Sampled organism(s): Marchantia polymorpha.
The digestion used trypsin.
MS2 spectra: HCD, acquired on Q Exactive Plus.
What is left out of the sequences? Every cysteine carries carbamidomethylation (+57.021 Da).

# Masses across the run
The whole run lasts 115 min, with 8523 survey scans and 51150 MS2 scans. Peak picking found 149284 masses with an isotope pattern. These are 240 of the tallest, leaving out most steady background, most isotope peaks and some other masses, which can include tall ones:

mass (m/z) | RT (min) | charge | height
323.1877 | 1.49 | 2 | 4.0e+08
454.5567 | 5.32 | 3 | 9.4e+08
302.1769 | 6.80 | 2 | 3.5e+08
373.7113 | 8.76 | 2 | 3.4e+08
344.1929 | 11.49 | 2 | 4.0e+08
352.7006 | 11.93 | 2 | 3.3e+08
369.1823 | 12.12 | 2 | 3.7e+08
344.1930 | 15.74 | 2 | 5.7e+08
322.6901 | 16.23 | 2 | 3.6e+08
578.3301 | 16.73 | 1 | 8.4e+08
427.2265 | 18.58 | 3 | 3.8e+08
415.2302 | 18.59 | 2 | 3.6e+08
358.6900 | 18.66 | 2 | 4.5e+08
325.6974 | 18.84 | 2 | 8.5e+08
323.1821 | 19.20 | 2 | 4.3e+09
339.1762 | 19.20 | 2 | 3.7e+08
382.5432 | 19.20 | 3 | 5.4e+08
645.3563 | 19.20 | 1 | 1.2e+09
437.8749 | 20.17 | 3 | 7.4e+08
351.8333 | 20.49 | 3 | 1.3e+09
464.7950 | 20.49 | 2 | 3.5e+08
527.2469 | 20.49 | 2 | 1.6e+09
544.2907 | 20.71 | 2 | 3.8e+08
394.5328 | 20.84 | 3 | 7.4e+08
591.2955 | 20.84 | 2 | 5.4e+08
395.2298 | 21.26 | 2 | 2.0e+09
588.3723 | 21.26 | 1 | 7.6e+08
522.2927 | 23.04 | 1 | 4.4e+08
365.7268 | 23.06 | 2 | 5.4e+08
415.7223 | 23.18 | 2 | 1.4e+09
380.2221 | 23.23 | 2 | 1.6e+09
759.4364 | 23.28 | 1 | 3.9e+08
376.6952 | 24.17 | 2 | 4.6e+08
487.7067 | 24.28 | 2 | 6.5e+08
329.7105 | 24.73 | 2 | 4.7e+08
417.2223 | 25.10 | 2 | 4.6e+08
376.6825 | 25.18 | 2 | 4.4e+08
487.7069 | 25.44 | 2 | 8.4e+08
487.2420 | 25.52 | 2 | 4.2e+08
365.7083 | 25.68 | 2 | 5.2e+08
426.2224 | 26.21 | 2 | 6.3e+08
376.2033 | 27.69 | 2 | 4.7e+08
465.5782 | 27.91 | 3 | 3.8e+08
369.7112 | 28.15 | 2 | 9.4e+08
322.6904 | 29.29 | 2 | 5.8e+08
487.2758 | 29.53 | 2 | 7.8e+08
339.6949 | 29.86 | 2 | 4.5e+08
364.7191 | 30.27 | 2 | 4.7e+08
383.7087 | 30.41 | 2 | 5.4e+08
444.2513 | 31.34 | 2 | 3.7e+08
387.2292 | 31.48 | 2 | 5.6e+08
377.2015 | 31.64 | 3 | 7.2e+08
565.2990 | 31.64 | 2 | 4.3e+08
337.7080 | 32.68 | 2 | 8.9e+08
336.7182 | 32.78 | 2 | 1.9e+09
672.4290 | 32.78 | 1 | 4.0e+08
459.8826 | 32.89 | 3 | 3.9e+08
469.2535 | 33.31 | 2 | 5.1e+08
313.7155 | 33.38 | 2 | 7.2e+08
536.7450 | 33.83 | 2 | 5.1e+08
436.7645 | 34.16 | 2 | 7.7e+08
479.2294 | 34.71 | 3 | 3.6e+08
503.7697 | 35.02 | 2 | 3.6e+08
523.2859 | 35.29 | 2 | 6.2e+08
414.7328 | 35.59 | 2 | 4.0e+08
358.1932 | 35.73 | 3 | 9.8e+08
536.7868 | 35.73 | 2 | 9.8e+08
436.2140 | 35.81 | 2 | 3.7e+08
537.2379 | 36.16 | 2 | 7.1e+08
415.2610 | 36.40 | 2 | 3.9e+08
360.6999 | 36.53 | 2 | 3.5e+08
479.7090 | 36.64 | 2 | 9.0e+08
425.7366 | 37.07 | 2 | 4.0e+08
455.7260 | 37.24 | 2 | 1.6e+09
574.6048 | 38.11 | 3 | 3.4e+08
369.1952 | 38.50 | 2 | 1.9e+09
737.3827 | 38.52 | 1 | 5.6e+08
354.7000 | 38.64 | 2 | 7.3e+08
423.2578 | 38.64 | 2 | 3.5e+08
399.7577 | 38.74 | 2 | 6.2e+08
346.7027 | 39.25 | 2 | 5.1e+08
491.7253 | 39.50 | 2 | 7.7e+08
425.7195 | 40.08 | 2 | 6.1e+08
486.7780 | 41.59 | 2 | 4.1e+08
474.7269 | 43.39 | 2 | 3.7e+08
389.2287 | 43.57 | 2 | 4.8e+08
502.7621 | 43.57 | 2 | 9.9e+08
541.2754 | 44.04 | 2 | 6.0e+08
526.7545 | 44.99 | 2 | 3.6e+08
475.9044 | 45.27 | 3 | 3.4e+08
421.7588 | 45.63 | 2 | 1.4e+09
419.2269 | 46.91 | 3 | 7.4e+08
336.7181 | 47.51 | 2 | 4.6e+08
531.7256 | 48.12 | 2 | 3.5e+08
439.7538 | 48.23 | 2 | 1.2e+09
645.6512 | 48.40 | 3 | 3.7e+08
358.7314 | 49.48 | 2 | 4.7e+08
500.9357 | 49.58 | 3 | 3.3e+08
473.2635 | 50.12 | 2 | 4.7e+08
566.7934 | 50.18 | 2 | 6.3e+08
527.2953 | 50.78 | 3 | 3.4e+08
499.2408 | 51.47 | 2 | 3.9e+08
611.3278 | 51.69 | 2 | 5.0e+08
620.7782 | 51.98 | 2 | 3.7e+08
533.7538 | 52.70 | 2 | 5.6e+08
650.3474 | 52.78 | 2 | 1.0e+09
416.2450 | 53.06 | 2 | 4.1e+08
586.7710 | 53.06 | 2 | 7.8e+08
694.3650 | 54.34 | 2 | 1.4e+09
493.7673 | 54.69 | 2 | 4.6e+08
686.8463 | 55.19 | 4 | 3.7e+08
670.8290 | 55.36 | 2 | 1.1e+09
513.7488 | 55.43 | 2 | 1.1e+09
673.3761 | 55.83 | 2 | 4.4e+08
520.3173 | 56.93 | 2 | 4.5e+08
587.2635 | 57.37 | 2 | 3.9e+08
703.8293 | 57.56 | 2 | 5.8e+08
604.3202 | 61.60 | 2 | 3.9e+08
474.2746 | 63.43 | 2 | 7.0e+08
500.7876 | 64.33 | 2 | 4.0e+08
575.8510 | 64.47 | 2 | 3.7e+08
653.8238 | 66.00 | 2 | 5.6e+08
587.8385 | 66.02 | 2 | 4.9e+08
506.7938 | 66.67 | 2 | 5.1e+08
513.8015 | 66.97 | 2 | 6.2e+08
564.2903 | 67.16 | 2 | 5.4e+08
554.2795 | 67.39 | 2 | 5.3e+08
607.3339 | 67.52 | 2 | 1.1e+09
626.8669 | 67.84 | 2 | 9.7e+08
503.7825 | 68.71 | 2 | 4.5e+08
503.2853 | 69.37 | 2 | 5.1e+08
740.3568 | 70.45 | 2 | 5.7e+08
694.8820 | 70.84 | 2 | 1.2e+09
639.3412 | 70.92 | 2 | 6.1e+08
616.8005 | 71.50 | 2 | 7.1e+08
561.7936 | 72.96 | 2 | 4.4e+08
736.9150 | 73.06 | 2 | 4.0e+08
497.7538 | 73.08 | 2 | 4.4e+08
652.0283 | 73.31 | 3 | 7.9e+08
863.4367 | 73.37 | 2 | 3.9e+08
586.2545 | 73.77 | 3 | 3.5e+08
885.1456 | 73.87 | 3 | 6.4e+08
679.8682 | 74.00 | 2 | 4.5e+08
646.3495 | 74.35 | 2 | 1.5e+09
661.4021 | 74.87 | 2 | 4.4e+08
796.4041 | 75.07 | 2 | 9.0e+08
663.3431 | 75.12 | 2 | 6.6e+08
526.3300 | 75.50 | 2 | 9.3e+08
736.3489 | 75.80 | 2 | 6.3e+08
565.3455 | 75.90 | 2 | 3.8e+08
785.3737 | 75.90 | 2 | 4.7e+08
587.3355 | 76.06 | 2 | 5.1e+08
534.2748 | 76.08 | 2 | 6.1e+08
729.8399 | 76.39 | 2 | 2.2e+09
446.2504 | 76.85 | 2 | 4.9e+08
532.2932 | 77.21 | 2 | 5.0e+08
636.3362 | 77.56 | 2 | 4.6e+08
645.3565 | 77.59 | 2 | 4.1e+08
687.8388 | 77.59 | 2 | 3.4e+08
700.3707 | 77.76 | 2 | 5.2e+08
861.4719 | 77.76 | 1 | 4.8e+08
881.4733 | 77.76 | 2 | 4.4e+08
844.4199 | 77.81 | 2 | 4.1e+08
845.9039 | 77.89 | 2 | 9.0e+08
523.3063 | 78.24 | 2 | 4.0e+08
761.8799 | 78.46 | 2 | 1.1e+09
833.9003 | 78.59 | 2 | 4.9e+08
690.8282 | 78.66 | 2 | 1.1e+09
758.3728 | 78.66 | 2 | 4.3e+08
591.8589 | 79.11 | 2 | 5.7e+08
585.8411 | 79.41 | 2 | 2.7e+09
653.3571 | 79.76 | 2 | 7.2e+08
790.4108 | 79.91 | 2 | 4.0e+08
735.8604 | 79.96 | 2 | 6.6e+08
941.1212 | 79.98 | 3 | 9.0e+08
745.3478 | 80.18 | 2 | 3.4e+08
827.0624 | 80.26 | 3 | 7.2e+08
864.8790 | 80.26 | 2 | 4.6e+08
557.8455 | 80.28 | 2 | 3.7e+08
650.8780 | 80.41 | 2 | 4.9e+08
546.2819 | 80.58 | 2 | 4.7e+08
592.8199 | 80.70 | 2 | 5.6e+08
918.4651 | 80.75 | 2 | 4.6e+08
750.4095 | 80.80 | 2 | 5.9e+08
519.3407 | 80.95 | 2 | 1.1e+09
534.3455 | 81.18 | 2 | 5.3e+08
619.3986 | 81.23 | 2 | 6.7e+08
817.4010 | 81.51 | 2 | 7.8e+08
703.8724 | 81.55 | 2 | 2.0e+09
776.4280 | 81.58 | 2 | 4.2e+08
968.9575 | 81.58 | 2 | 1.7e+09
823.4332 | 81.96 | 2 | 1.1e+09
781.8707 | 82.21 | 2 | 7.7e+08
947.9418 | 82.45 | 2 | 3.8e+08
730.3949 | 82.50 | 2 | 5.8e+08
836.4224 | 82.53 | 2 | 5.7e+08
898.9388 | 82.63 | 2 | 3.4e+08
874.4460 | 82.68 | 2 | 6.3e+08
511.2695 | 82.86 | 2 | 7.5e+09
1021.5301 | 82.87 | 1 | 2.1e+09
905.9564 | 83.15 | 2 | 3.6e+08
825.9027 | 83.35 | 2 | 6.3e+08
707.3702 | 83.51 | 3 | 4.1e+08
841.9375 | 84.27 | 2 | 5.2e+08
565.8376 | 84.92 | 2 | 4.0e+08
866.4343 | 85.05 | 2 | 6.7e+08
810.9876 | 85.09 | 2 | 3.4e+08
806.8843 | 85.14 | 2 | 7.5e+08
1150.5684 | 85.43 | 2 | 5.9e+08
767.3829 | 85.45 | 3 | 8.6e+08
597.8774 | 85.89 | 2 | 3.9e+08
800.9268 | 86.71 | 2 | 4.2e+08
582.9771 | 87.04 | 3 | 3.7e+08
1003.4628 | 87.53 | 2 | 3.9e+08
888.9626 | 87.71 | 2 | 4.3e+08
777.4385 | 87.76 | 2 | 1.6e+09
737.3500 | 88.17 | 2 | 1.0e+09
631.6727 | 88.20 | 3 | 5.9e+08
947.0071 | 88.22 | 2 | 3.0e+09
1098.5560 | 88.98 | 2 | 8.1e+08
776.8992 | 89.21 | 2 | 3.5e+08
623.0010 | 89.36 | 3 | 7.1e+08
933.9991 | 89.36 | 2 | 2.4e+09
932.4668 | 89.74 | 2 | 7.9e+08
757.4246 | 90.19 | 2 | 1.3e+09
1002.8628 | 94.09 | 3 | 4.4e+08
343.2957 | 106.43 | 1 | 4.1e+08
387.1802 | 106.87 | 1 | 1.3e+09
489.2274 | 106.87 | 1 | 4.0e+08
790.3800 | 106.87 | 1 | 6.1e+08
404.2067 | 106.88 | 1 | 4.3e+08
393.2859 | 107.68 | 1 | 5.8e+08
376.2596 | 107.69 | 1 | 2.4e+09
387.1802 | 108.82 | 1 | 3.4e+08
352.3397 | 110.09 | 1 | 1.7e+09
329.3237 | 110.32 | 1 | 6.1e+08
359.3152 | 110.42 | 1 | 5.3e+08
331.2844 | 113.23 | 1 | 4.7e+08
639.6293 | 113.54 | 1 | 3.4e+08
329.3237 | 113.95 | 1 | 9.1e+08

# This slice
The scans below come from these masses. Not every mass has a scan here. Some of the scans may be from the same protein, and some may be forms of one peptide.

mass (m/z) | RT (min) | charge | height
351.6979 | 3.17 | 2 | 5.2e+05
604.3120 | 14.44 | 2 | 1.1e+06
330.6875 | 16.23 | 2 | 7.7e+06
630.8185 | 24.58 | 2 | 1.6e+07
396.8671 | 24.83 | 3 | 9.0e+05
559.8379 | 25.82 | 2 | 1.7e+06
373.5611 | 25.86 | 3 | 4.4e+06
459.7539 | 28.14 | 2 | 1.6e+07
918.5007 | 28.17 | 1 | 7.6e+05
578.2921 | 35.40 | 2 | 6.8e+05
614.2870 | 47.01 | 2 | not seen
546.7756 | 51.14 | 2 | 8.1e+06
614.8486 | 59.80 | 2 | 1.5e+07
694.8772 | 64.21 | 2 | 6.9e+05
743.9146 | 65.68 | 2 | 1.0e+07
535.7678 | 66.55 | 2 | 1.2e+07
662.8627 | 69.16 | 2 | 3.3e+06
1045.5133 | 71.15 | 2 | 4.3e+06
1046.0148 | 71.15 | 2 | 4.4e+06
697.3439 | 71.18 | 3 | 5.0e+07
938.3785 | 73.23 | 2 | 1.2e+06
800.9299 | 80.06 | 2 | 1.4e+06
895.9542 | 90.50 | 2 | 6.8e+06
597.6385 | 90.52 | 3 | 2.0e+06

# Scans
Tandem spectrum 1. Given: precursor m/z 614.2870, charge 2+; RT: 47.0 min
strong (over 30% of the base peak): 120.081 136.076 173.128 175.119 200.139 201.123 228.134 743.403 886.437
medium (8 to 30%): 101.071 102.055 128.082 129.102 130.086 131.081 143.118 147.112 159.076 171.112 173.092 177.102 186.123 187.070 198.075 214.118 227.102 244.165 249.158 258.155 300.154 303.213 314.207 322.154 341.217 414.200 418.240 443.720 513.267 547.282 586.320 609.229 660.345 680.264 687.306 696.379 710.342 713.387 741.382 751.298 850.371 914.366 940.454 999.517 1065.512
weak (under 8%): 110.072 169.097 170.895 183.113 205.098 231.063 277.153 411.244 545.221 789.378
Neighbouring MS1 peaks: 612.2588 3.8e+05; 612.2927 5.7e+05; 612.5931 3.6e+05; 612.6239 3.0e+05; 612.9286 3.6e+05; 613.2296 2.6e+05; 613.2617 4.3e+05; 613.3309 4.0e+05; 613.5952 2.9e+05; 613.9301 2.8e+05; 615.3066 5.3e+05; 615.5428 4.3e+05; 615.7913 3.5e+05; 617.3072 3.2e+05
First choice: SILYAAGDDM[+15.9949]R
Conf.: 99%
From: Uncharacterized protein (AXG93_2584s1020, A0A176VGE5)
Peaks accounted for: 136.076 = Y immonium; 173.128 = a2; 175.119 = y1; 183.113 = b2-H2O; 201.123 = b2; 258.155 = y2-CH4SO; 314.207 = b3; 322.154 = y2; 609.229 = y5; 680.264 = y6; 687.306 = y7-CH4SO; 751.298 = y7; 850.371 = y8-CH4SO; 914.366 = y8

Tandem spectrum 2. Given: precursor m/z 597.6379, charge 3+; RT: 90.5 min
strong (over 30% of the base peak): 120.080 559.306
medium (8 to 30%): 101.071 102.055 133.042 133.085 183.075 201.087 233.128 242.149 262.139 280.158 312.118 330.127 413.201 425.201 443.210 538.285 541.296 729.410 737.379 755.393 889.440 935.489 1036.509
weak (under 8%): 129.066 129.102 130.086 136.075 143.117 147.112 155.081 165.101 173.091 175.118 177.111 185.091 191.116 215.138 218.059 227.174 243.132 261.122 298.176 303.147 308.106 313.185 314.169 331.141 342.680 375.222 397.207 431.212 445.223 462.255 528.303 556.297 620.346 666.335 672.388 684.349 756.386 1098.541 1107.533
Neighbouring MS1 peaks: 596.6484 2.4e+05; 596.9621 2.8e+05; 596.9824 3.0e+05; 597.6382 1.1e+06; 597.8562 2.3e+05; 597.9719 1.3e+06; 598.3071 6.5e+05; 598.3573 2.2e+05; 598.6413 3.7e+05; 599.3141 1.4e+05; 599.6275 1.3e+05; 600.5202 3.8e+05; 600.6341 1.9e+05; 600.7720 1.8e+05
First choice: EAELLQAFCGIPSIDK
Conf.: 99%
From: Acylamino-acid-releasing enzyme (Mp_7g15830, A0AAF6C038)
Peaks accounted for: 101.071 = Q immonium; 102.055 = a1; 120.080 = F immonium; 129.102 = y1-H2O; 130.086 = y1-NH3; 133.042 = C(cam) immonium; 147.112 = y1; 173.091 = a2; 183.075 = b2-H2O; 185.091 = internal PS; 201.087 = b2; 215.138 = internal EL-CO; 218.059 = internal CG; 227.174 = internal LL; 242.149 = internal LQ; 243.132 = internal EL; 262.139 = y2; 280.158 = y5^2+; 298.176 = internal IPS; 308.106 = internal FC; 312.118 = b3-H2O; 313.185 = internal LQA; 314.169 = internal AEL; 330.127 = b3; 331.141 = internal CGI; 375.222 = y3; 413.201 = internal PSID; 425.201 = b4-H2O; 443.210 = b4; 445.223 = y8^2+; 462.255 = y4; 528.303 = a5; 538.285 = b5-H2O; 541.296 = y5-H2O; 556.297 = b5; 559.306 = y5; 666.335 = b6-H2O; 672.388 = y6; 684.349 = b6; 729.410 = y7; 737.379 = b7-H2O; 755.393 = b7; 889.440 = y8; 1036.509 = y9; 1107.533 = y10

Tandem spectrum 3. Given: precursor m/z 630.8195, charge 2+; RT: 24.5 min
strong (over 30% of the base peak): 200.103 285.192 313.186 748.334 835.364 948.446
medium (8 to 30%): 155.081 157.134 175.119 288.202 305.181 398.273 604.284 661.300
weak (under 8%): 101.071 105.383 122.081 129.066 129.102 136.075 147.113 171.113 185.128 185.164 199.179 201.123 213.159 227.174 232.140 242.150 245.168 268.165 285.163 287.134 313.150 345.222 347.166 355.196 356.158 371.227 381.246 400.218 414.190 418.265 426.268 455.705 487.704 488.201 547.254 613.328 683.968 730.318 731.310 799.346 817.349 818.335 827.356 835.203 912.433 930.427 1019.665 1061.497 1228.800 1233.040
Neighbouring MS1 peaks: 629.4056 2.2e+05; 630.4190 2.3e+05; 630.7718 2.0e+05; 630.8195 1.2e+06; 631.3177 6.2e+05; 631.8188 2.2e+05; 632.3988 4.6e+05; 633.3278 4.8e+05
First choice: GAAIISSGGGNGGSR
Conf.: 99%
From: NAD(P)H dehydrogenase (quinone) (Mp_5g24370, A0AAF6BLT0)
Peaks accounted for: 101.071 = a2; 129.066 = b2; 157.134 = internal AI-CO; 175.119 = y1; 185.128 = internal AI; 199.179 = internal II-CO; 200.103 = b3; 201.123 = internal IS; 227.174 = internal II; 285.192 = a4; 313.186 = b4; 398.273 = a5; 426.268 = b5; 547.254 = y6; 604.284 = y7; 661.300 = y8; 730.318 = y9-H2O; 731.310 = y9-NH3; 748.334 = y9; 817.349 = y10-H2O; 818.335 = y10-NH3; 835.364 = y10; 948.446 = y11

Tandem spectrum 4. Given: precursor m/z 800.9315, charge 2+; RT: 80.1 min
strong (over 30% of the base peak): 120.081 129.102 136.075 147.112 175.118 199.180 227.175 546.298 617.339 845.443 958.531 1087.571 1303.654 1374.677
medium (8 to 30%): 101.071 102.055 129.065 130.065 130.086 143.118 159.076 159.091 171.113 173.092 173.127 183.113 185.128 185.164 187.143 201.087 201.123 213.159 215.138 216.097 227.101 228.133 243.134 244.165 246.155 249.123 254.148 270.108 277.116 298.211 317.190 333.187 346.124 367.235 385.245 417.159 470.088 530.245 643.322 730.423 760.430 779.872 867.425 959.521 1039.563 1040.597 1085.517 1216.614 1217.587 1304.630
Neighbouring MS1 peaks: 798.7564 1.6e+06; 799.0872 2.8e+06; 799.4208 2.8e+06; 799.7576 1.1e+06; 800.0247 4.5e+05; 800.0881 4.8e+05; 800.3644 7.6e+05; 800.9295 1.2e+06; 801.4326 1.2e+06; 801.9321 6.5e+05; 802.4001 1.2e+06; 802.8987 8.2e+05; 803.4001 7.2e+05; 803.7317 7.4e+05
First choice: LLASEEIDLATQAAR
Conf.: 99%
From: EF-hand domain-containing protein (Mp_1g13910, A0AAF6APW6)
Peaks accounted for: 101.071 = Q immonium; 102.055 = E immonium; 159.076 = internal AS; 173.092 = internal AT; 175.118 = y1; 185.128 = internal LA; 199.180 = a2; 215.138 = internal EI-CO; 227.175 = b2; 243.134 = internal EI; 246.155 = y2; 298.211 = b3; 317.190 = y3; 346.124 = internal SEE; 367.235 = b4-H2O; 385.245 = b4; 417.159 = internal ASEE; 546.298 = y5; 617.339 = y6; 643.322 = b6; 730.423 = y7; 845.443 = y8; 958.531 = y9; 1087.571 = y10; 1216.614 = y11; 1303.654 = y12; 1374.677 = y13

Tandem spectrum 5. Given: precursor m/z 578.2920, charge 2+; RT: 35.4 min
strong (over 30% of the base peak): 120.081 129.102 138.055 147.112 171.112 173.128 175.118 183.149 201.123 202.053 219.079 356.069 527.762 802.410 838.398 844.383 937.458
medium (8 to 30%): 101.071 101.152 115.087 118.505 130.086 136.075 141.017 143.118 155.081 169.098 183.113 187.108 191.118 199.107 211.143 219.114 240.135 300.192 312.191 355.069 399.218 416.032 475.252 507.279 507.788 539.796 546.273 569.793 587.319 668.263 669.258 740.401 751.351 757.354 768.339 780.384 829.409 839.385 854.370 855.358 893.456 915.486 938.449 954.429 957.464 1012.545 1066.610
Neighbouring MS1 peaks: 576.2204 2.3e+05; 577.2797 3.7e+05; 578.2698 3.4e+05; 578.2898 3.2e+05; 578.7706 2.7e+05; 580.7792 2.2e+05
First choice: TPLSTYM[+15.9949]AQK
Conf.: 95%
From: Pyruvate, phosphate dikinase regulatory protein, chloroplastic (Mp_5g04170, A0AAF6BET2)
Peaks accounted for: 101.071 = Q immonium; 129.102 = y1-H2O; 130.086 = y1-NH3; 136.075 = Y immonium; 147.112 = y1; 171.112 = a2; 199.107 = b2; 312.191 = b3; 399.218 = b4; 527.762 = y9^2+; 757.354 = y6; 780.384 = y7-CH4SO; 844.383 = y7; 957.464 = y8

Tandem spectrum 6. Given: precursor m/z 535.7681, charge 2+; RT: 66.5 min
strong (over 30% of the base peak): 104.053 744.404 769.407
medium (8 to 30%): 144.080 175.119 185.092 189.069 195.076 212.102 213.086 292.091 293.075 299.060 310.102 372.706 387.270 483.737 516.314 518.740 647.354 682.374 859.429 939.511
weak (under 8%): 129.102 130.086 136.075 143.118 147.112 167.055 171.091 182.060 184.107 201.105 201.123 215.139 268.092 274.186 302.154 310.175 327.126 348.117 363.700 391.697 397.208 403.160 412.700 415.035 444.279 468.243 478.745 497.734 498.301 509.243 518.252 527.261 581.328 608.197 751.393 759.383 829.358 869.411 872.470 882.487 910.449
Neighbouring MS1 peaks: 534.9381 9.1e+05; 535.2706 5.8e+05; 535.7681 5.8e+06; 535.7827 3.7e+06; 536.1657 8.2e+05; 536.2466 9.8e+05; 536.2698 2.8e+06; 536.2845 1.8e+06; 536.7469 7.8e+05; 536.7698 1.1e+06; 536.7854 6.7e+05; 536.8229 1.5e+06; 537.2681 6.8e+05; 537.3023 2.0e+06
First choice: NPDPMELVR
Conf.: 99%
From: argininosuccinate lyase (AXG93_1923s1120, A0A176VFI1)
Peaks accounted for: 104.053 = M immonium; 175.119 = y1; 184.107 = a2; 185.092 = internal PD-CO; 195.076 = b2-NH3; 212.102 = b2; 213.086 = internal PD; 274.186 = y2; 310.102 = b3-NH3; 327.126 = b3; 363.700 = y6-H2O^2+; 372.706 = y6^2+; 387.270 = y3; 478.745 = y8^2+; 498.301 = y4-H2O; 516.314 = y4; 647.354 = y5; 744.404 = y6; 859.429 = y7

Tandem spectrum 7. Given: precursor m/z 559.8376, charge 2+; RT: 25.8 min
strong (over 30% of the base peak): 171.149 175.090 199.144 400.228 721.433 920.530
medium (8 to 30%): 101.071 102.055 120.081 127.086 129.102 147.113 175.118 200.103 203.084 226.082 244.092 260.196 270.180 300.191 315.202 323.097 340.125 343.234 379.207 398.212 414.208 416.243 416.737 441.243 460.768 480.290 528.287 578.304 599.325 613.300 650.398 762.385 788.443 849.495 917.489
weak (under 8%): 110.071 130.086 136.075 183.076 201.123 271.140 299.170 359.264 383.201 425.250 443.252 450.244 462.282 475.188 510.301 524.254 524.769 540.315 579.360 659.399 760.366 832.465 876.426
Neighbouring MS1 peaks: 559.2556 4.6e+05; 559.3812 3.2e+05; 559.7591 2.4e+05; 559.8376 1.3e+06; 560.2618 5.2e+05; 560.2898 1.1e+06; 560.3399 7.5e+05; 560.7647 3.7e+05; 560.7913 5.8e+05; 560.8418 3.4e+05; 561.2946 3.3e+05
First choice: VVAQAAVHPVK
Conf.: 99%
From: Acylamino-acid-releasing enzyme (Mp_7g15830, A0AAF6C038)
Peaks accounted for: 101.071 = Q immonium; 110.071 = H immonium; 129.102 = y1-H2O; 130.086 = y1-NH3; 147.113 = y1; 171.149 = a2; 199.144 = b2; 200.103 = internal AQ; 270.180 = b3; 271.140 = internal AQA; 299.170 = internal VAQ; 343.234 = y3; 379.207 = internal AAVH; 416.737 = y8-NH3^2+; 425.250 = y8^2+; 460.768 = y9^2+; 462.282 = y4-H2O; 480.290 = y4; 510.301 = y10^2+; 540.315 = b6; 579.360 = y5; 650.398 = y6; 721.433 = y7; 832.465 = y8-NH3; 849.495 = y8; 920.530 = y9

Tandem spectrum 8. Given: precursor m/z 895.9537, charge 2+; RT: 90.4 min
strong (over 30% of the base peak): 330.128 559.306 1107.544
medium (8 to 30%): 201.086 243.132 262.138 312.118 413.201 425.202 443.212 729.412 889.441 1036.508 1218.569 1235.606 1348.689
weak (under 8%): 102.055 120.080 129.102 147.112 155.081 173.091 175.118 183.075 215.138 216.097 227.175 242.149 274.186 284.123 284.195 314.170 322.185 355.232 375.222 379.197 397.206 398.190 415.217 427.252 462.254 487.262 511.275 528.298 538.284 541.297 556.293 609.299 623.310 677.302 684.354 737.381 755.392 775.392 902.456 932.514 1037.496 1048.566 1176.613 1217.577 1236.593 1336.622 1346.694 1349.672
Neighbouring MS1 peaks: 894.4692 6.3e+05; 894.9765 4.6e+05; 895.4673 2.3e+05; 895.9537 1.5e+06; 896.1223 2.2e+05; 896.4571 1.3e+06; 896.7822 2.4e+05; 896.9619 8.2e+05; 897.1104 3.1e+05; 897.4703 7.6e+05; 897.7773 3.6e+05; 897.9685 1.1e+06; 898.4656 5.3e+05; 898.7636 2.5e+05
The same neutral mass as scan 2, at another charge and at about the same time. The peaks in common include scan 2's y2, y3, y4, y5, y7, y8, y9 and y10.
First choice: EAELLQAFCGIPSIDK
Conf.: 99%
From: Acylamino-acid-releasing enzyme (Mp_7g15830, A0AAF6C038)
Peaks accounted for: 102.055 = a1; 120.080 = F immonium; 129.102 = y1-H2O; 147.112 = y1; 173.091 = a2; 183.075 = b2-H2O; 201.086 = b2; 215.138 = internal EL-CO; 227.175 = internal LL; 242.149 = internal LQ; 243.132 = internal EL; 262.138 = y2; 312.118 = b3-H2O; 314.170 = internal AEL; 330.128 = b3; 355.232 = internal LLQ; 375.222 = y3; 413.201 = internal PSID; 415.217 = a4; 425.202 = b4-H2O; 427.252 = internal AELL; 443.212 = b4; 462.254 = y4; 528.298 = a5; 538.284 = b5-H2O; 541.297 = y5-H2O; 556.293 = b5; 559.306 = y5; 609.299 = y11-H2O^2+; 684.354 = b6; 729.412 = y7; 737.381 = b7-H2O; 755.392 = b7; 889.441 = y8; 902.456 = b8; 1036.508 = y9; 1107.544 = y10; 1218.569 = y11-NH3; 1235.606 = y11; 1348.689 = y12

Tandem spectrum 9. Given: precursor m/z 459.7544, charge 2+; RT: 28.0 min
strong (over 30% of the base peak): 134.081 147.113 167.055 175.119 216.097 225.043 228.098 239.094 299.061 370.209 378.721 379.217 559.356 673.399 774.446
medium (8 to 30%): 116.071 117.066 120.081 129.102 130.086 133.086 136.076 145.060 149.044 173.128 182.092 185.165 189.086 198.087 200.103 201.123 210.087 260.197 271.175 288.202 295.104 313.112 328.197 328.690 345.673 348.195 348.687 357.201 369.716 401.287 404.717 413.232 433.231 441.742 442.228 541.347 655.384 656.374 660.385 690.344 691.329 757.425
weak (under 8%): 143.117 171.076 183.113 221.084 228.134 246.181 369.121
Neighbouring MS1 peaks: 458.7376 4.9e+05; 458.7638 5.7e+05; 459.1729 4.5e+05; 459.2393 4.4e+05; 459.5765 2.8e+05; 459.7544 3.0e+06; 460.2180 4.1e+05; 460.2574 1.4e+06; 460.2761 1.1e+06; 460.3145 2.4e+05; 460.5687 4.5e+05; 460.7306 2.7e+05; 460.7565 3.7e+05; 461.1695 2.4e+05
First choice: GSTNTGLLR
Conf.: 90%
From: NAD(P)H dehydrogenase (quinone) (Mp_5g24370, A0AAF6BLT0)
Peaks accounted for: 117.066 = a2; 145.060 = b2; 171.076 = internal ST-H2O; 175.119 = y1; 189.086 = internal ST; 198.087 = internal TN-H2O; 216.097 = internal TN; 228.098 = b3-H2O; 271.175 = y2-NH3; 288.202 = y2; 328.197 = y6-H2O^2+; 328.690 = y6-NH3^2+; 378.721 = y7-H2O^2+; 379.217 = y7-NH3^2+; 401.287 = y3; 541.347 = y5-H2O; 559.356 = y5; 655.384 = y6-H2O; 656.374 = y6-NH3; 673.399 = y6; 757.425 = y7-NH3; 774.446 = y7

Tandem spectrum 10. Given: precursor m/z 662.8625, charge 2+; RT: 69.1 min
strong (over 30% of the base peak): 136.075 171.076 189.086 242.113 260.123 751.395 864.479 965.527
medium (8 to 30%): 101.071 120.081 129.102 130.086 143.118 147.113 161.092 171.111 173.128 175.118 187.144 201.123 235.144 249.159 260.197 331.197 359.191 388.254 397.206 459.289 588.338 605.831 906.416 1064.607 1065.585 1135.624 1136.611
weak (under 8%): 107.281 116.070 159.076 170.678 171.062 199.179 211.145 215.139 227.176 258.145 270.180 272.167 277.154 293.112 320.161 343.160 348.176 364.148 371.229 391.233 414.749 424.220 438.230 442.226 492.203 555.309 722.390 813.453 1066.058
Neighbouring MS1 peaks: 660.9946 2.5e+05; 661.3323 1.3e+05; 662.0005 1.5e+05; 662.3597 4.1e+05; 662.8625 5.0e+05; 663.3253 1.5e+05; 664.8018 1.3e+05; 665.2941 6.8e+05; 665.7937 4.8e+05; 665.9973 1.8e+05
First choice: TSAVTLYEAQLK at M+1
Conf.: 99%
From: Protein CASP (AXG93_2278s1520, A0A176WI88)
Peaks accounted for: 101.071 = Q immonium; 129.102 = y1-H2O; 130.086 = y1-NH3; 136.075 = Y immonium; 143.118 = internal AV-CO; 147.113 = y1; 159.076 = internal SA; 161.092 = a2; 171.076 = b2-H2O; 171.111 = internal AV; 173.128 = internal VT-CO; 187.144 = internal TL-CO; 189.086 = b2; 201.123 = internal VT; 215.139 = internal TL; 242.113 = b3-H2O; 249.159 = internal LY-CO; 258.145 = internal SAV; 260.123 = b3; 260.197 = y2; 277.154 = internal LY; 293.112 = internal YE; 331.197 = a4; 359.191 = b4; 364.148 = internal YEA; 371.229 = y3-NH3; 388.254 = y3; 442.226 = b5-H2O; 459.289 = y4; 555.309 = b6-H2O; 588.338 = y5; 751.395 = y6; 864.479 = y7; 965.527 = y8; 1135.624 = y10

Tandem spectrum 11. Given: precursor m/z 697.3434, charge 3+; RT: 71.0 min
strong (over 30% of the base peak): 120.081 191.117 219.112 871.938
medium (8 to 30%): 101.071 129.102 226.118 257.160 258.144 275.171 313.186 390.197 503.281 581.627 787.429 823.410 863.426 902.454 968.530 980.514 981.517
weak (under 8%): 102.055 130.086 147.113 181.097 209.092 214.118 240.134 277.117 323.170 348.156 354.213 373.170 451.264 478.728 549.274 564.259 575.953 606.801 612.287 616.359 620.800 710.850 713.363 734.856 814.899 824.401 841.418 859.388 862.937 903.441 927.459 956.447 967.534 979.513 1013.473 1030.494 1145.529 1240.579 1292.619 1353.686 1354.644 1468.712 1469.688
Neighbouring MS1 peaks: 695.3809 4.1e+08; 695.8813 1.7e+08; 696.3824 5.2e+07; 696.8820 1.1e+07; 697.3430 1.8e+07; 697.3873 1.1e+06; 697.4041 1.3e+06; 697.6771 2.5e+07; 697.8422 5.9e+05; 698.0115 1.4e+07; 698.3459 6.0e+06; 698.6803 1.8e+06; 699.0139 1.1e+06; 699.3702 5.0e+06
First choice: AFEPPQKFDQDGNLIDQK
Conf.: 99%
From: NAD(P)H dehydrogenase (quinone) (Mp_5g24370, A0AAF6BLT0)
Peaks accounted for: 101.071 = Q immonium; 102.055 = E immonium; 120.081 = F immonium; 129.102 = y1-H2O; 130.086 = y1-NH3; 147.113 = y1; 191.117 = a2; 219.112 = b2; 226.118 = internal PQ; 257.160 = y2-H2O; 258.144 = y2-NH3; 275.171 = y2; 277.117 = internal FE; 323.170 = internal PPQ; 348.156 = b3; 354.213 = internal PQK; 373.170 = y3-NH3; 390.197 = y3; 451.264 = internal PPQK; 503.281 = y4; 581.627 = y15^3+; 616.359 = y5; 710.850 = y12^2+; 713.363 = internal PPQKFD; 787.429 = y7; 814.899 = y14-NH3^2+; 823.410 = y14^2+; 862.937 = y15-H2O^2+; 863.426 = y15-NH3^2+; 871.938 = y15^2+; 902.454 = y8; 1145.529 = y10; 1292.619 = y11

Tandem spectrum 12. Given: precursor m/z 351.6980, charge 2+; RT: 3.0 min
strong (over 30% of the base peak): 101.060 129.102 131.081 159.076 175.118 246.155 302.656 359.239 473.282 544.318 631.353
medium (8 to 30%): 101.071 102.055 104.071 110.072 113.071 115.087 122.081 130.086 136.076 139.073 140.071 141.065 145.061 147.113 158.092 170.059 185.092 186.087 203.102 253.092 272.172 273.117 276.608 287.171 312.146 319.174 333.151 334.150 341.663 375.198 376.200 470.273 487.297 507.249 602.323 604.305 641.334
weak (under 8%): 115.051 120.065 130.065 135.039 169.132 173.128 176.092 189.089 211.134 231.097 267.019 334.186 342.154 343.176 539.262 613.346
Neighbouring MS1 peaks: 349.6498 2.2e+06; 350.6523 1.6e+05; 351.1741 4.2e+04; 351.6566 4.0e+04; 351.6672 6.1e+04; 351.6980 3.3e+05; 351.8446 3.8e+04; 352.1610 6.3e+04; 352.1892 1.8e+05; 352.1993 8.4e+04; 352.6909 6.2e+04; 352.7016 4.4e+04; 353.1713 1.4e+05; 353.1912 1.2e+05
First choice: ASGQLAR
Conf.: 98%
From: Pyruvate, phosphate dikinase regulatory protein, chloroplastic (Mp_5g04170, A0AAF6BET2)
Peaks accounted for: 101.071 = Q immonium; 131.081 = a2; 141.065 = b2-H2O; 158.092 = y1-NH3; 159.076 = b2; 175.118 = y1; 246.155 = y2; 273.117 = internal SGQ; 359.239 = y3; 470.273 = y4-NH3; 487.297 = y4; 544.318 = y5; 631.353 = y6

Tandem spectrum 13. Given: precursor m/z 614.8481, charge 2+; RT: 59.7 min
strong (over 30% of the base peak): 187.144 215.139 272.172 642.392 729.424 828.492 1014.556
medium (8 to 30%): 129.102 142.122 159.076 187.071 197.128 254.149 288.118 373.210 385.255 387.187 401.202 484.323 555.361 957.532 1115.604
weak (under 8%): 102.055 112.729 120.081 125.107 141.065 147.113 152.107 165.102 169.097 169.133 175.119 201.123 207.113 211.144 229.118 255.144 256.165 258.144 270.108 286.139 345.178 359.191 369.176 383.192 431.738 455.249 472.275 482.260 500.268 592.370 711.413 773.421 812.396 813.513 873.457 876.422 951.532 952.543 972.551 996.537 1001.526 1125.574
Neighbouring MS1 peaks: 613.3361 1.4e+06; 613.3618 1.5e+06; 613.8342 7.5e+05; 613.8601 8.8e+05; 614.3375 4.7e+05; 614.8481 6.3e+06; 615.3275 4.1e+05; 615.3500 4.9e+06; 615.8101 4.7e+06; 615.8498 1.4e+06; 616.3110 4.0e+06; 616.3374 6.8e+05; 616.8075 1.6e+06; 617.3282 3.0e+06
First choice: LTGEVSSAVIPR
Conf.: 99%
From: Acylamino-acid-releasing enzyme (Mp_7g15830, A0AAF6C038)
Peaks accounted for: 102.055 = E immonium; 141.065 = internal TG-H2O; 159.076 = internal TG; 175.119 = y1; 187.071 = internal GE; 187.144 = a2; 197.128 = b2-H2O; 201.123 = internal EV-CO; 211.144 = internal IP; 215.139 = b2; 229.118 = internal EV; 254.149 = b3-H2O; 255.144 = y2-NH3; 258.144 = internal SAV; 270.108 = internal TGE-H2O; 272.172 = y2; 286.139 = internal GEV; 288.118 = internal TGE; 345.178 = internal VSSA; 373.210 = a4; 383.192 = b4-H2O; 385.255 = y3; 387.187 = internal TGEV; 401.202 = b4; 472.275 = a5; 482.260 = b5-H2O; 484.323 = y4; 500.268 = b5; 555.361 = y5; 642.392 = y6; 711.413 = y7-H2O; 729.424 = y7; 828.492 = y8; 957.532 = b10; 996.537 = y10-H2O; 1014.556 = y10; 1115.604 = y11

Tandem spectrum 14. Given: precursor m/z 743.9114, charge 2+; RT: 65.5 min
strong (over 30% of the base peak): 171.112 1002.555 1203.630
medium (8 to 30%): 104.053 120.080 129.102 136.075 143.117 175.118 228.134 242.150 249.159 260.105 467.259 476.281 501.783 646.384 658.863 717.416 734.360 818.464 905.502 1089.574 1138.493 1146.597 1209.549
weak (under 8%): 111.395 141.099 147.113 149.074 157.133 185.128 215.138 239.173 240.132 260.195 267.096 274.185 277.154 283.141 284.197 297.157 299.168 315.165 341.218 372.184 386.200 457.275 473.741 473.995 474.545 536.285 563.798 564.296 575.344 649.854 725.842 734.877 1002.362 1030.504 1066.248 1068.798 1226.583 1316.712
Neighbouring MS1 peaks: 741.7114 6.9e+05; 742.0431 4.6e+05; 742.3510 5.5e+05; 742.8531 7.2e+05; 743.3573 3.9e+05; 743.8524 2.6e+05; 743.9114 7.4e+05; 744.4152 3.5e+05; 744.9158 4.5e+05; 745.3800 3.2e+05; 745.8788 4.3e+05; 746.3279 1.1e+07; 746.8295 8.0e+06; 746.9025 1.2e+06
First choice: VALGGSPSTAAVSTLR
Conf.: 99%
From: Uncharacterized protein (AXG93_2584s1020, A0A176VGE5)
Peaks accounted for: 143.117 = a2; 157.133 = internal AL-CO; 171.112 = b2; 175.118 = y1; 185.128 = internal AL; 215.138 = internal TL; 228.134 = internal LGG; 242.150 = internal ALG; 284.197 = b3; 299.168 = internal ALGG; 315.165 = internal LGGS; 341.218 = b4; 467.259 = b6-H2O; 476.281 = y4; 501.783 = y10^2+; 536.285 = y11-H2O^2+; 575.344 = y5; 646.384 = y6; 649.854 = y14-H2O^2+; 658.863 = y14^2+; 717.416 = y7; 818.464 = y8; 905.502 = y9; 1002.555 = y10; 1089.574 = y11; 1146.597 = y12; 1203.630 = y13; 1316.712 = y14

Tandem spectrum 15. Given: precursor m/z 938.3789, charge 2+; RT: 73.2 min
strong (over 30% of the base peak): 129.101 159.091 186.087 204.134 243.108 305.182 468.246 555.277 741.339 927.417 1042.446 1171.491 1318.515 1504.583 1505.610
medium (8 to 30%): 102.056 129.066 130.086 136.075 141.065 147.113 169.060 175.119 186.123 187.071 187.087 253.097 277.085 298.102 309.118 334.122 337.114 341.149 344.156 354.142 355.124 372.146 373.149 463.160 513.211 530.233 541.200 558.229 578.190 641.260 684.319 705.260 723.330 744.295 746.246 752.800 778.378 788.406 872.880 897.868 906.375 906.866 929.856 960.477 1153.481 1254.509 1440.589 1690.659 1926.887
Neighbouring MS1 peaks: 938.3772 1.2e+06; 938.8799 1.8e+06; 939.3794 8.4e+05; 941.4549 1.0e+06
First choice: GQGEWM[+15.9949]EDWGESYTGK
Conf.: 99%
From: Acylamino-acid-releasing enzyme (Mp_7g15830, A0AAF6C038)
Peaks accounted for: 102.056 = E immonium; 129.101 = y1-H2O; 130.086 = y1-NH3; 136.075 = Y immonium; 147.113 = y1; 159.091 = W immonium; 169.060 = b2-NH3; 186.087 = b2; 186.123 = y2-H2O; 187.071 = internal GE; 204.134 = y2; 243.108 = b3; 277.085 = internal M[+15.9949]E; 305.182 = y3; 334.122 = internal WM[+15.9949]; 344.156 = a4; 354.142 = b4-H2O; 355.124 = b4-NH3; 372.146 = b4; 373.149 = internal GEW; 463.160 = internal EWM[+15.9949]; 468.246 = y4; 513.211 = y9-NH3^2+; 530.233 = a5; 541.200 = b5-NH3; 555.277 = y5; 558.229 = b5; 578.190 = internal WM[+15.9949]ED; 684.319 = y6; 705.260 = b6; 723.330 = y7-H2O; 741.339 = y7; 744.295 = y12-NH3^2+; 752.800 = y12^2+; 906.375 = p-CH4SO^2+; 927.417 = y8; 929.856 = p-NH3^2+; 1042.446 = y9; 1153.481 = y10-H2O; 1171.491 = y10; 1318.515 = y11; 1504.583 = y12; 1690.659 = y14

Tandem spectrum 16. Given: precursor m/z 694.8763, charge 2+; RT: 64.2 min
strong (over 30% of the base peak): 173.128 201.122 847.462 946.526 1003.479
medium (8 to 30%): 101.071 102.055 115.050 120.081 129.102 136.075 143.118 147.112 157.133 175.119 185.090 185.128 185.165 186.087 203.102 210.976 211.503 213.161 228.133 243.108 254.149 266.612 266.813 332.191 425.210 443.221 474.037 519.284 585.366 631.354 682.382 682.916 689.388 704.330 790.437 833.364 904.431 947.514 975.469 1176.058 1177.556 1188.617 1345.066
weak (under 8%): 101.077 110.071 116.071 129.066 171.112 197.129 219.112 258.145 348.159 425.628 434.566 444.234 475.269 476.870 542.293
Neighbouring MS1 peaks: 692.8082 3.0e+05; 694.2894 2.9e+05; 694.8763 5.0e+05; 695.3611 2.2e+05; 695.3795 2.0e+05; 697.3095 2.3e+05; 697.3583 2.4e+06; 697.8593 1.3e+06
First choice: SLGGQVGTGLSGISR
Conf.: 98%
From: Transcriptional corepressor SEUSS (AXG93_1333s1110, A0A176WPC4)
Peaks accounted for: 101.071 = Q immonium; 173.128 = a2; 175.119 = y1; 201.122 = b2; 228.133 = internal LGG; 243.108 = internal GGQ; 258.145 = b3; 425.210 = b5-H2O; 443.221 = b5; 519.284 = y5; 542.293 = b6; 689.388 = y7; 790.437 = y8; 847.462 = y9; 946.526 = y10; 1188.617 = y13

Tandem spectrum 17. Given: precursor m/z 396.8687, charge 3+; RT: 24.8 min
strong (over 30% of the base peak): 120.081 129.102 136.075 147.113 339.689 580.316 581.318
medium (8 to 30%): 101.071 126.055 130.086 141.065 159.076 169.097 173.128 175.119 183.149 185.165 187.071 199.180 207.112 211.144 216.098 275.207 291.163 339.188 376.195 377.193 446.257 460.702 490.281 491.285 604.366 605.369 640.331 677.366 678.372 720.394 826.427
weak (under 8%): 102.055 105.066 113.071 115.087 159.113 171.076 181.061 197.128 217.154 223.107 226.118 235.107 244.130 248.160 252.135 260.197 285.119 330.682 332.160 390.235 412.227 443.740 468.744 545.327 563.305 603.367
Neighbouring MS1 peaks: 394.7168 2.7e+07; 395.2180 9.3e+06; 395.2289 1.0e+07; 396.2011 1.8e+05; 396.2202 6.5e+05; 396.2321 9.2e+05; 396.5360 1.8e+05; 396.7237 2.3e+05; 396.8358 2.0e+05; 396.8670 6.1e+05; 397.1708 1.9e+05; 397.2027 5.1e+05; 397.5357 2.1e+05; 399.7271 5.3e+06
First choice: FSQSVSYDKK
Conf.: 99%
From: argininosuccinate lyase (AXG93_1923s1120, A0A176VFI1)
Peaks accounted for: 101.071 = Q immonium; 120.081 = F immonium; 129.102 = y1-H2O; 130.086 = y1-NH3; 136.075 = Y immonium; 147.113 = y1; 207.112 = a2; 235.107 = b2; 275.207 = y2; 390.235 = y3; 468.744 = y8-H2O^2+; 640.331 = y5; 826.427 = y7

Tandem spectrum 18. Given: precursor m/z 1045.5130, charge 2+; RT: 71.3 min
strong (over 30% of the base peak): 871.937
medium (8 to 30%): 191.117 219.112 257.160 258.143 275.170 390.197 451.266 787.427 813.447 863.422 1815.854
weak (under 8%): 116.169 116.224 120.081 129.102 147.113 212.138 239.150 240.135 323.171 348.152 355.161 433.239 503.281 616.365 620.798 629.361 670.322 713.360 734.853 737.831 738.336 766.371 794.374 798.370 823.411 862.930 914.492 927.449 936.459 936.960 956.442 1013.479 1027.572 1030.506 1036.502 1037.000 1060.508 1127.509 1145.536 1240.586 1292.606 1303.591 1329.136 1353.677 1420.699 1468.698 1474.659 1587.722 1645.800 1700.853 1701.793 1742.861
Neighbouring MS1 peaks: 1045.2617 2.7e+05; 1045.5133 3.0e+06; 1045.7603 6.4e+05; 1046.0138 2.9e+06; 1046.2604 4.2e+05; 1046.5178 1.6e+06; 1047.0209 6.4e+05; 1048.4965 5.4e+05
The same neutral mass as scan 11, at another charge and at about the same time. The peaks in common include that scan's y3, y4, y5, y7, y10, y11, y14^2+ and y15^2+.
First choice: AFEPPQKFDQDGNLIDQK
Conf.: 99%
From: NAD(P)H dehydrogenase (quinone) (Mp_5g24370, A0AAF6BLT0)
Peaks accounted for: 120.081 = F immonium; 129.102 = y1-H2O; 147.113 = y1; 191.117 = a2; 219.112 = b2; 257.160 = y2-H2O; 258.143 = y2-NH3; 275.170 = y2; 323.171 = internal PPQ; 348.152 = b3; 390.197 = y3; 451.266 = internal PPQK; 503.281 = y4; 616.365 = y5; 670.322 = b6; 713.360 = internal PPQKFD; 737.831 = b13^2+; 738.336 = b13^2+ M+1; 766.371 = y13-NH3^2+; 787.427 = y7; 794.374 = b14^2+; 823.411 = y14^2+; 862.930 = y15-H2O^2+; 863.422 = y15-NH3^2+; 871.937 = y15^2+; 927.449 = y16-H2O^2+; 936.459 = y16^2+; 936.960 = y16^2+ M+1; 1013.479 = y9-NH3; 1030.506 = y9; 1036.502 = p-H2O^2+; 1037.000 = p-NH3^2+; 1060.508 = b9; 1145.536 = y10; 1292.606 = y11; 1303.591 = b11; 1420.699 = y12; 1474.659 = b13; 1645.800 = y14; 1742.861 = y15; 1815.854 = b16

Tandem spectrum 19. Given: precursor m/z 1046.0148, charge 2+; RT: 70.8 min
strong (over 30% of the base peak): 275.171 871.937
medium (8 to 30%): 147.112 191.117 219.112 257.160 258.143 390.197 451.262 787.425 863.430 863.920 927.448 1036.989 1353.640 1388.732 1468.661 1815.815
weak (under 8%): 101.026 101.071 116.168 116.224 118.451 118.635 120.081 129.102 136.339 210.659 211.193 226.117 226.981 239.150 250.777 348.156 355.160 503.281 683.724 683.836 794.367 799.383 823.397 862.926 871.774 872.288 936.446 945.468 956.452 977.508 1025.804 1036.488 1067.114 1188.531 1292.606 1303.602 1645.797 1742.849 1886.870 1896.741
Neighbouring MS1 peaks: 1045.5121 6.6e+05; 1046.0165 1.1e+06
First choice: AFEPPQKFDQDGNLIDQK at M+1
Conf.: 99%
From: NAD(P)H dehydrogenase (quinone) (Mp_5g24370, A0AAF6BLT0)
Peaks accounted for: 101.071 = Q immonium; 120.081 = F immonium; 129.102 = y1-H2O; 147.112 = y1; 191.117 = a2; 219.112 = b2; 226.117 = internal PQ; 257.160 = y2-H2O; 258.143 = y2-NH3; 275.171 = y2; 348.156 = b3; 390.197 = y3; 451.262 = internal PPQK; 503.281 = y4; 787.425 = y7; 794.367 = b14^2+; 823.397 = y14^2+; 862.926 = y15-H2O^2+; 863.430 = y15-NH3^2+; 871.937 = y15^2+; 927.448 = y16-H2O^2+; 936.446 = y16^2+; 945.468 = b8; 1036.488 = p-H2O^2+; 1036.989 = p-NH3^2+; 1292.606 = y11; 1303.602 = b11; 1645.797 = y14; 1742.849 = y15

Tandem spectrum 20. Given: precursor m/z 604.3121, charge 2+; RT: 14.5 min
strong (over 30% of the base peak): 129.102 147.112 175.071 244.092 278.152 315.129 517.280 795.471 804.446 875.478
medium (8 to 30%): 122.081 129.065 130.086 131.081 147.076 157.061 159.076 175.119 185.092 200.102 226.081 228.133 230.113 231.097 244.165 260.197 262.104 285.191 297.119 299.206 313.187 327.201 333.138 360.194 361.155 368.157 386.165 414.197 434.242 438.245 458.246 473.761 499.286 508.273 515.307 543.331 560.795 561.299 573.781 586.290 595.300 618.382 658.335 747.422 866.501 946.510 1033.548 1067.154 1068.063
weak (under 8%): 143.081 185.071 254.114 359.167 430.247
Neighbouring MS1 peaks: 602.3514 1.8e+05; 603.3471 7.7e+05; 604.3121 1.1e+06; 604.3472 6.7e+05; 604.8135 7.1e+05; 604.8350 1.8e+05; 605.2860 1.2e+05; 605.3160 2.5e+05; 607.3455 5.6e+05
First choice: SSSAAGETEKLK
Conf.: 99%
From: NAD(P)H dehydrogenase (quinone) (Mp_5g24370, A0AAF6BLT0)
Peaks accounted for: 129.065 = internal AG; 129.102 = y1-H2O; 130.086 = y1-NH3; 131.081 = internal SA-CO; 143.081 = internal AA; 147.076 = a2; 147.112 = y1; 157.061 = b2-H2O; 159.076 = internal SA; 175.071 = b2; 200.102 = internal AAG; 230.113 = internal SAA; 231.097 = internal ET; 244.092 = b3-H2O; 260.197 = y2; 262.104 = b3; 315.129 = b4-H2O; 333.138 = b4; 386.165 = b5-H2O; 438.245 = y8^2+; 473.761 = y9^2+; 508.273 = y10-H2O^2+; 517.280 = y10^2+; 560.795 = y11^2+; 561.299 = y11^2+ M+1; 595.300 = p-H2O^2+; 618.382 = y5; 747.422 = y6; 804.446 = y7; 875.478 = y8; 946.510 = y9; 1033.548 = y10

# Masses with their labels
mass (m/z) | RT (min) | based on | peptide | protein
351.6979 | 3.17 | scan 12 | ASGQLAR | Pyruvate, phosphate dikinase regulatory protein, chloroplastic (A0AAF6BET2)
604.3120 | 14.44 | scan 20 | SSSAAGETEKLK | NAD(P)H dehydrogenase (quinone) (A0AAF6BLT0)
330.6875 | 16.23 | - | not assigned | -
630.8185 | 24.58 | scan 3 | GAAIISSGGGNGGSR | NAD(P)H dehydrogenase (quinone) (A0AAF6BLT0)
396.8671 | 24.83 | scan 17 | FSQSVSYDKK | argininosuccinate lyase (A0A176VFI1)
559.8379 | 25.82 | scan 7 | VVAQAAVHPVK | Acylamino-acid-releasing enzyme (A0AAF6C038)
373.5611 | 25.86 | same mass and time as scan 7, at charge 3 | VVAQAAVHPVK | Acylamino-acid-releasing enzyme (A0AAF6C038)
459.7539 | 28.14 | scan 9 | GSTNTGLLR | NAD(P)H dehydrogenase (quinone) (A0AAF6BLT0)
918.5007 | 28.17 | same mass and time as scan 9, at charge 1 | GSTNTGLLR | NAD(P)H dehydrogenase (quinone) (A0AAF6BLT0)
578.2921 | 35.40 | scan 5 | TPLSTYM[+15.9949]AQK | Pyruvate, phosphate dikinase regulatory protein, chloroplastic (A0AAF6BET2)
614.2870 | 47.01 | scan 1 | SILYAAGDDM[+15.9949]R | Uncharacterized protein (A0A176VGE5)
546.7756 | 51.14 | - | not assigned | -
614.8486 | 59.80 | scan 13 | LTGEVSSAVIPR | Acylamino-acid-releasing enzyme (A0AAF6C038)
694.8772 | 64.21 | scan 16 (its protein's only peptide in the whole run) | SLGGQVGTGLSGISR | Transcriptional corepressor SEUSS (A0A176WPC4) (rests on one peptide)
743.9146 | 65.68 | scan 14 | VALGGSPSTAAVSTLR | Uncharacterized protein (A0A176VGE5)
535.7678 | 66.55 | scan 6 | NPDPMELVR | argininosuccinate lyase (A0A176VFI1)
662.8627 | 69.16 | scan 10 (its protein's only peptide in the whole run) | TSAVTLYEAQLK at M+1 | Protein CASP (A0A176WI88) (rests on one peptide)
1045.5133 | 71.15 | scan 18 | AFEPPQKFDQDGNLIDQK | NAD(P)H dehydrogenase (quinone) (A0AAF6BLT0)
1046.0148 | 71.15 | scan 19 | AFEPPQKFDQDGNLIDQK at M+1 | NAD(P)H dehydrogenase (quinone) (A0AAF6BLT0)
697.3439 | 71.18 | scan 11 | AFEPPQKFDQDGNLIDQK | NAD(P)H dehydrogenase (quinone) (A0AAF6BLT0)
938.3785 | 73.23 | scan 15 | GQGEWM[+15.9949]EDWGESYTGK | Acylamino-acid-releasing enzyme (A0AAF6C038)
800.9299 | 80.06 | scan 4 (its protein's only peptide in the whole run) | LLASEEIDLATQAAR | EF-hand domain-containing protein (A0AAF6APW6) (rests on one peptide)
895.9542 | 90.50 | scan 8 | EAELLQAFCGIPSIDK | Acylamino-acid-releasing enzyme (A0AAF6C038)
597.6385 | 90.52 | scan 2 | EAELLQAFCGIPSIDK | Acylamino-acid-releasing enzyme (A0AAF6C038)

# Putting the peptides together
- Scans 1 and 14: 2 peptides of Uncharacterized protein (AXG93_2584s1020, A0A176VGE5). These scans cover residues 602-617 and 656-666 of its 673 residues.
- Scans 2, 7, 8, 13 and 15: 4 peptides of Acylamino-acid-releasing enzyme (Mp_7g15830, A0AAF6C038). These scans cover residues 121-136, 306-321 and 407-429 of its 895 residues.
- Scans 3, 9, 11, 18, 19 and 20: 4 peptides of NAD(P)H dehydrogenase (quinone) (Mp_5g24370, A0AAF6BLT0). These scans cover residues 97-108, 119-127, 213-227 and 253-270 of its 291 residues.
- Scans 5 and 12: 2 peptides of Pyruvate, phosphate dikinase regulatory protein, chloroplastic (Mp_5g04170, A0AAF6BET2). These scans cover residues 133-139 and 365-374 of its 492 residues.
- Scans 6 and 17: 2 peptides of argininosuccinate lyase (AXG93_1923s1120, A0A176VFI1). These scans cover residues 84-93 and 349-357 of its 530 residues.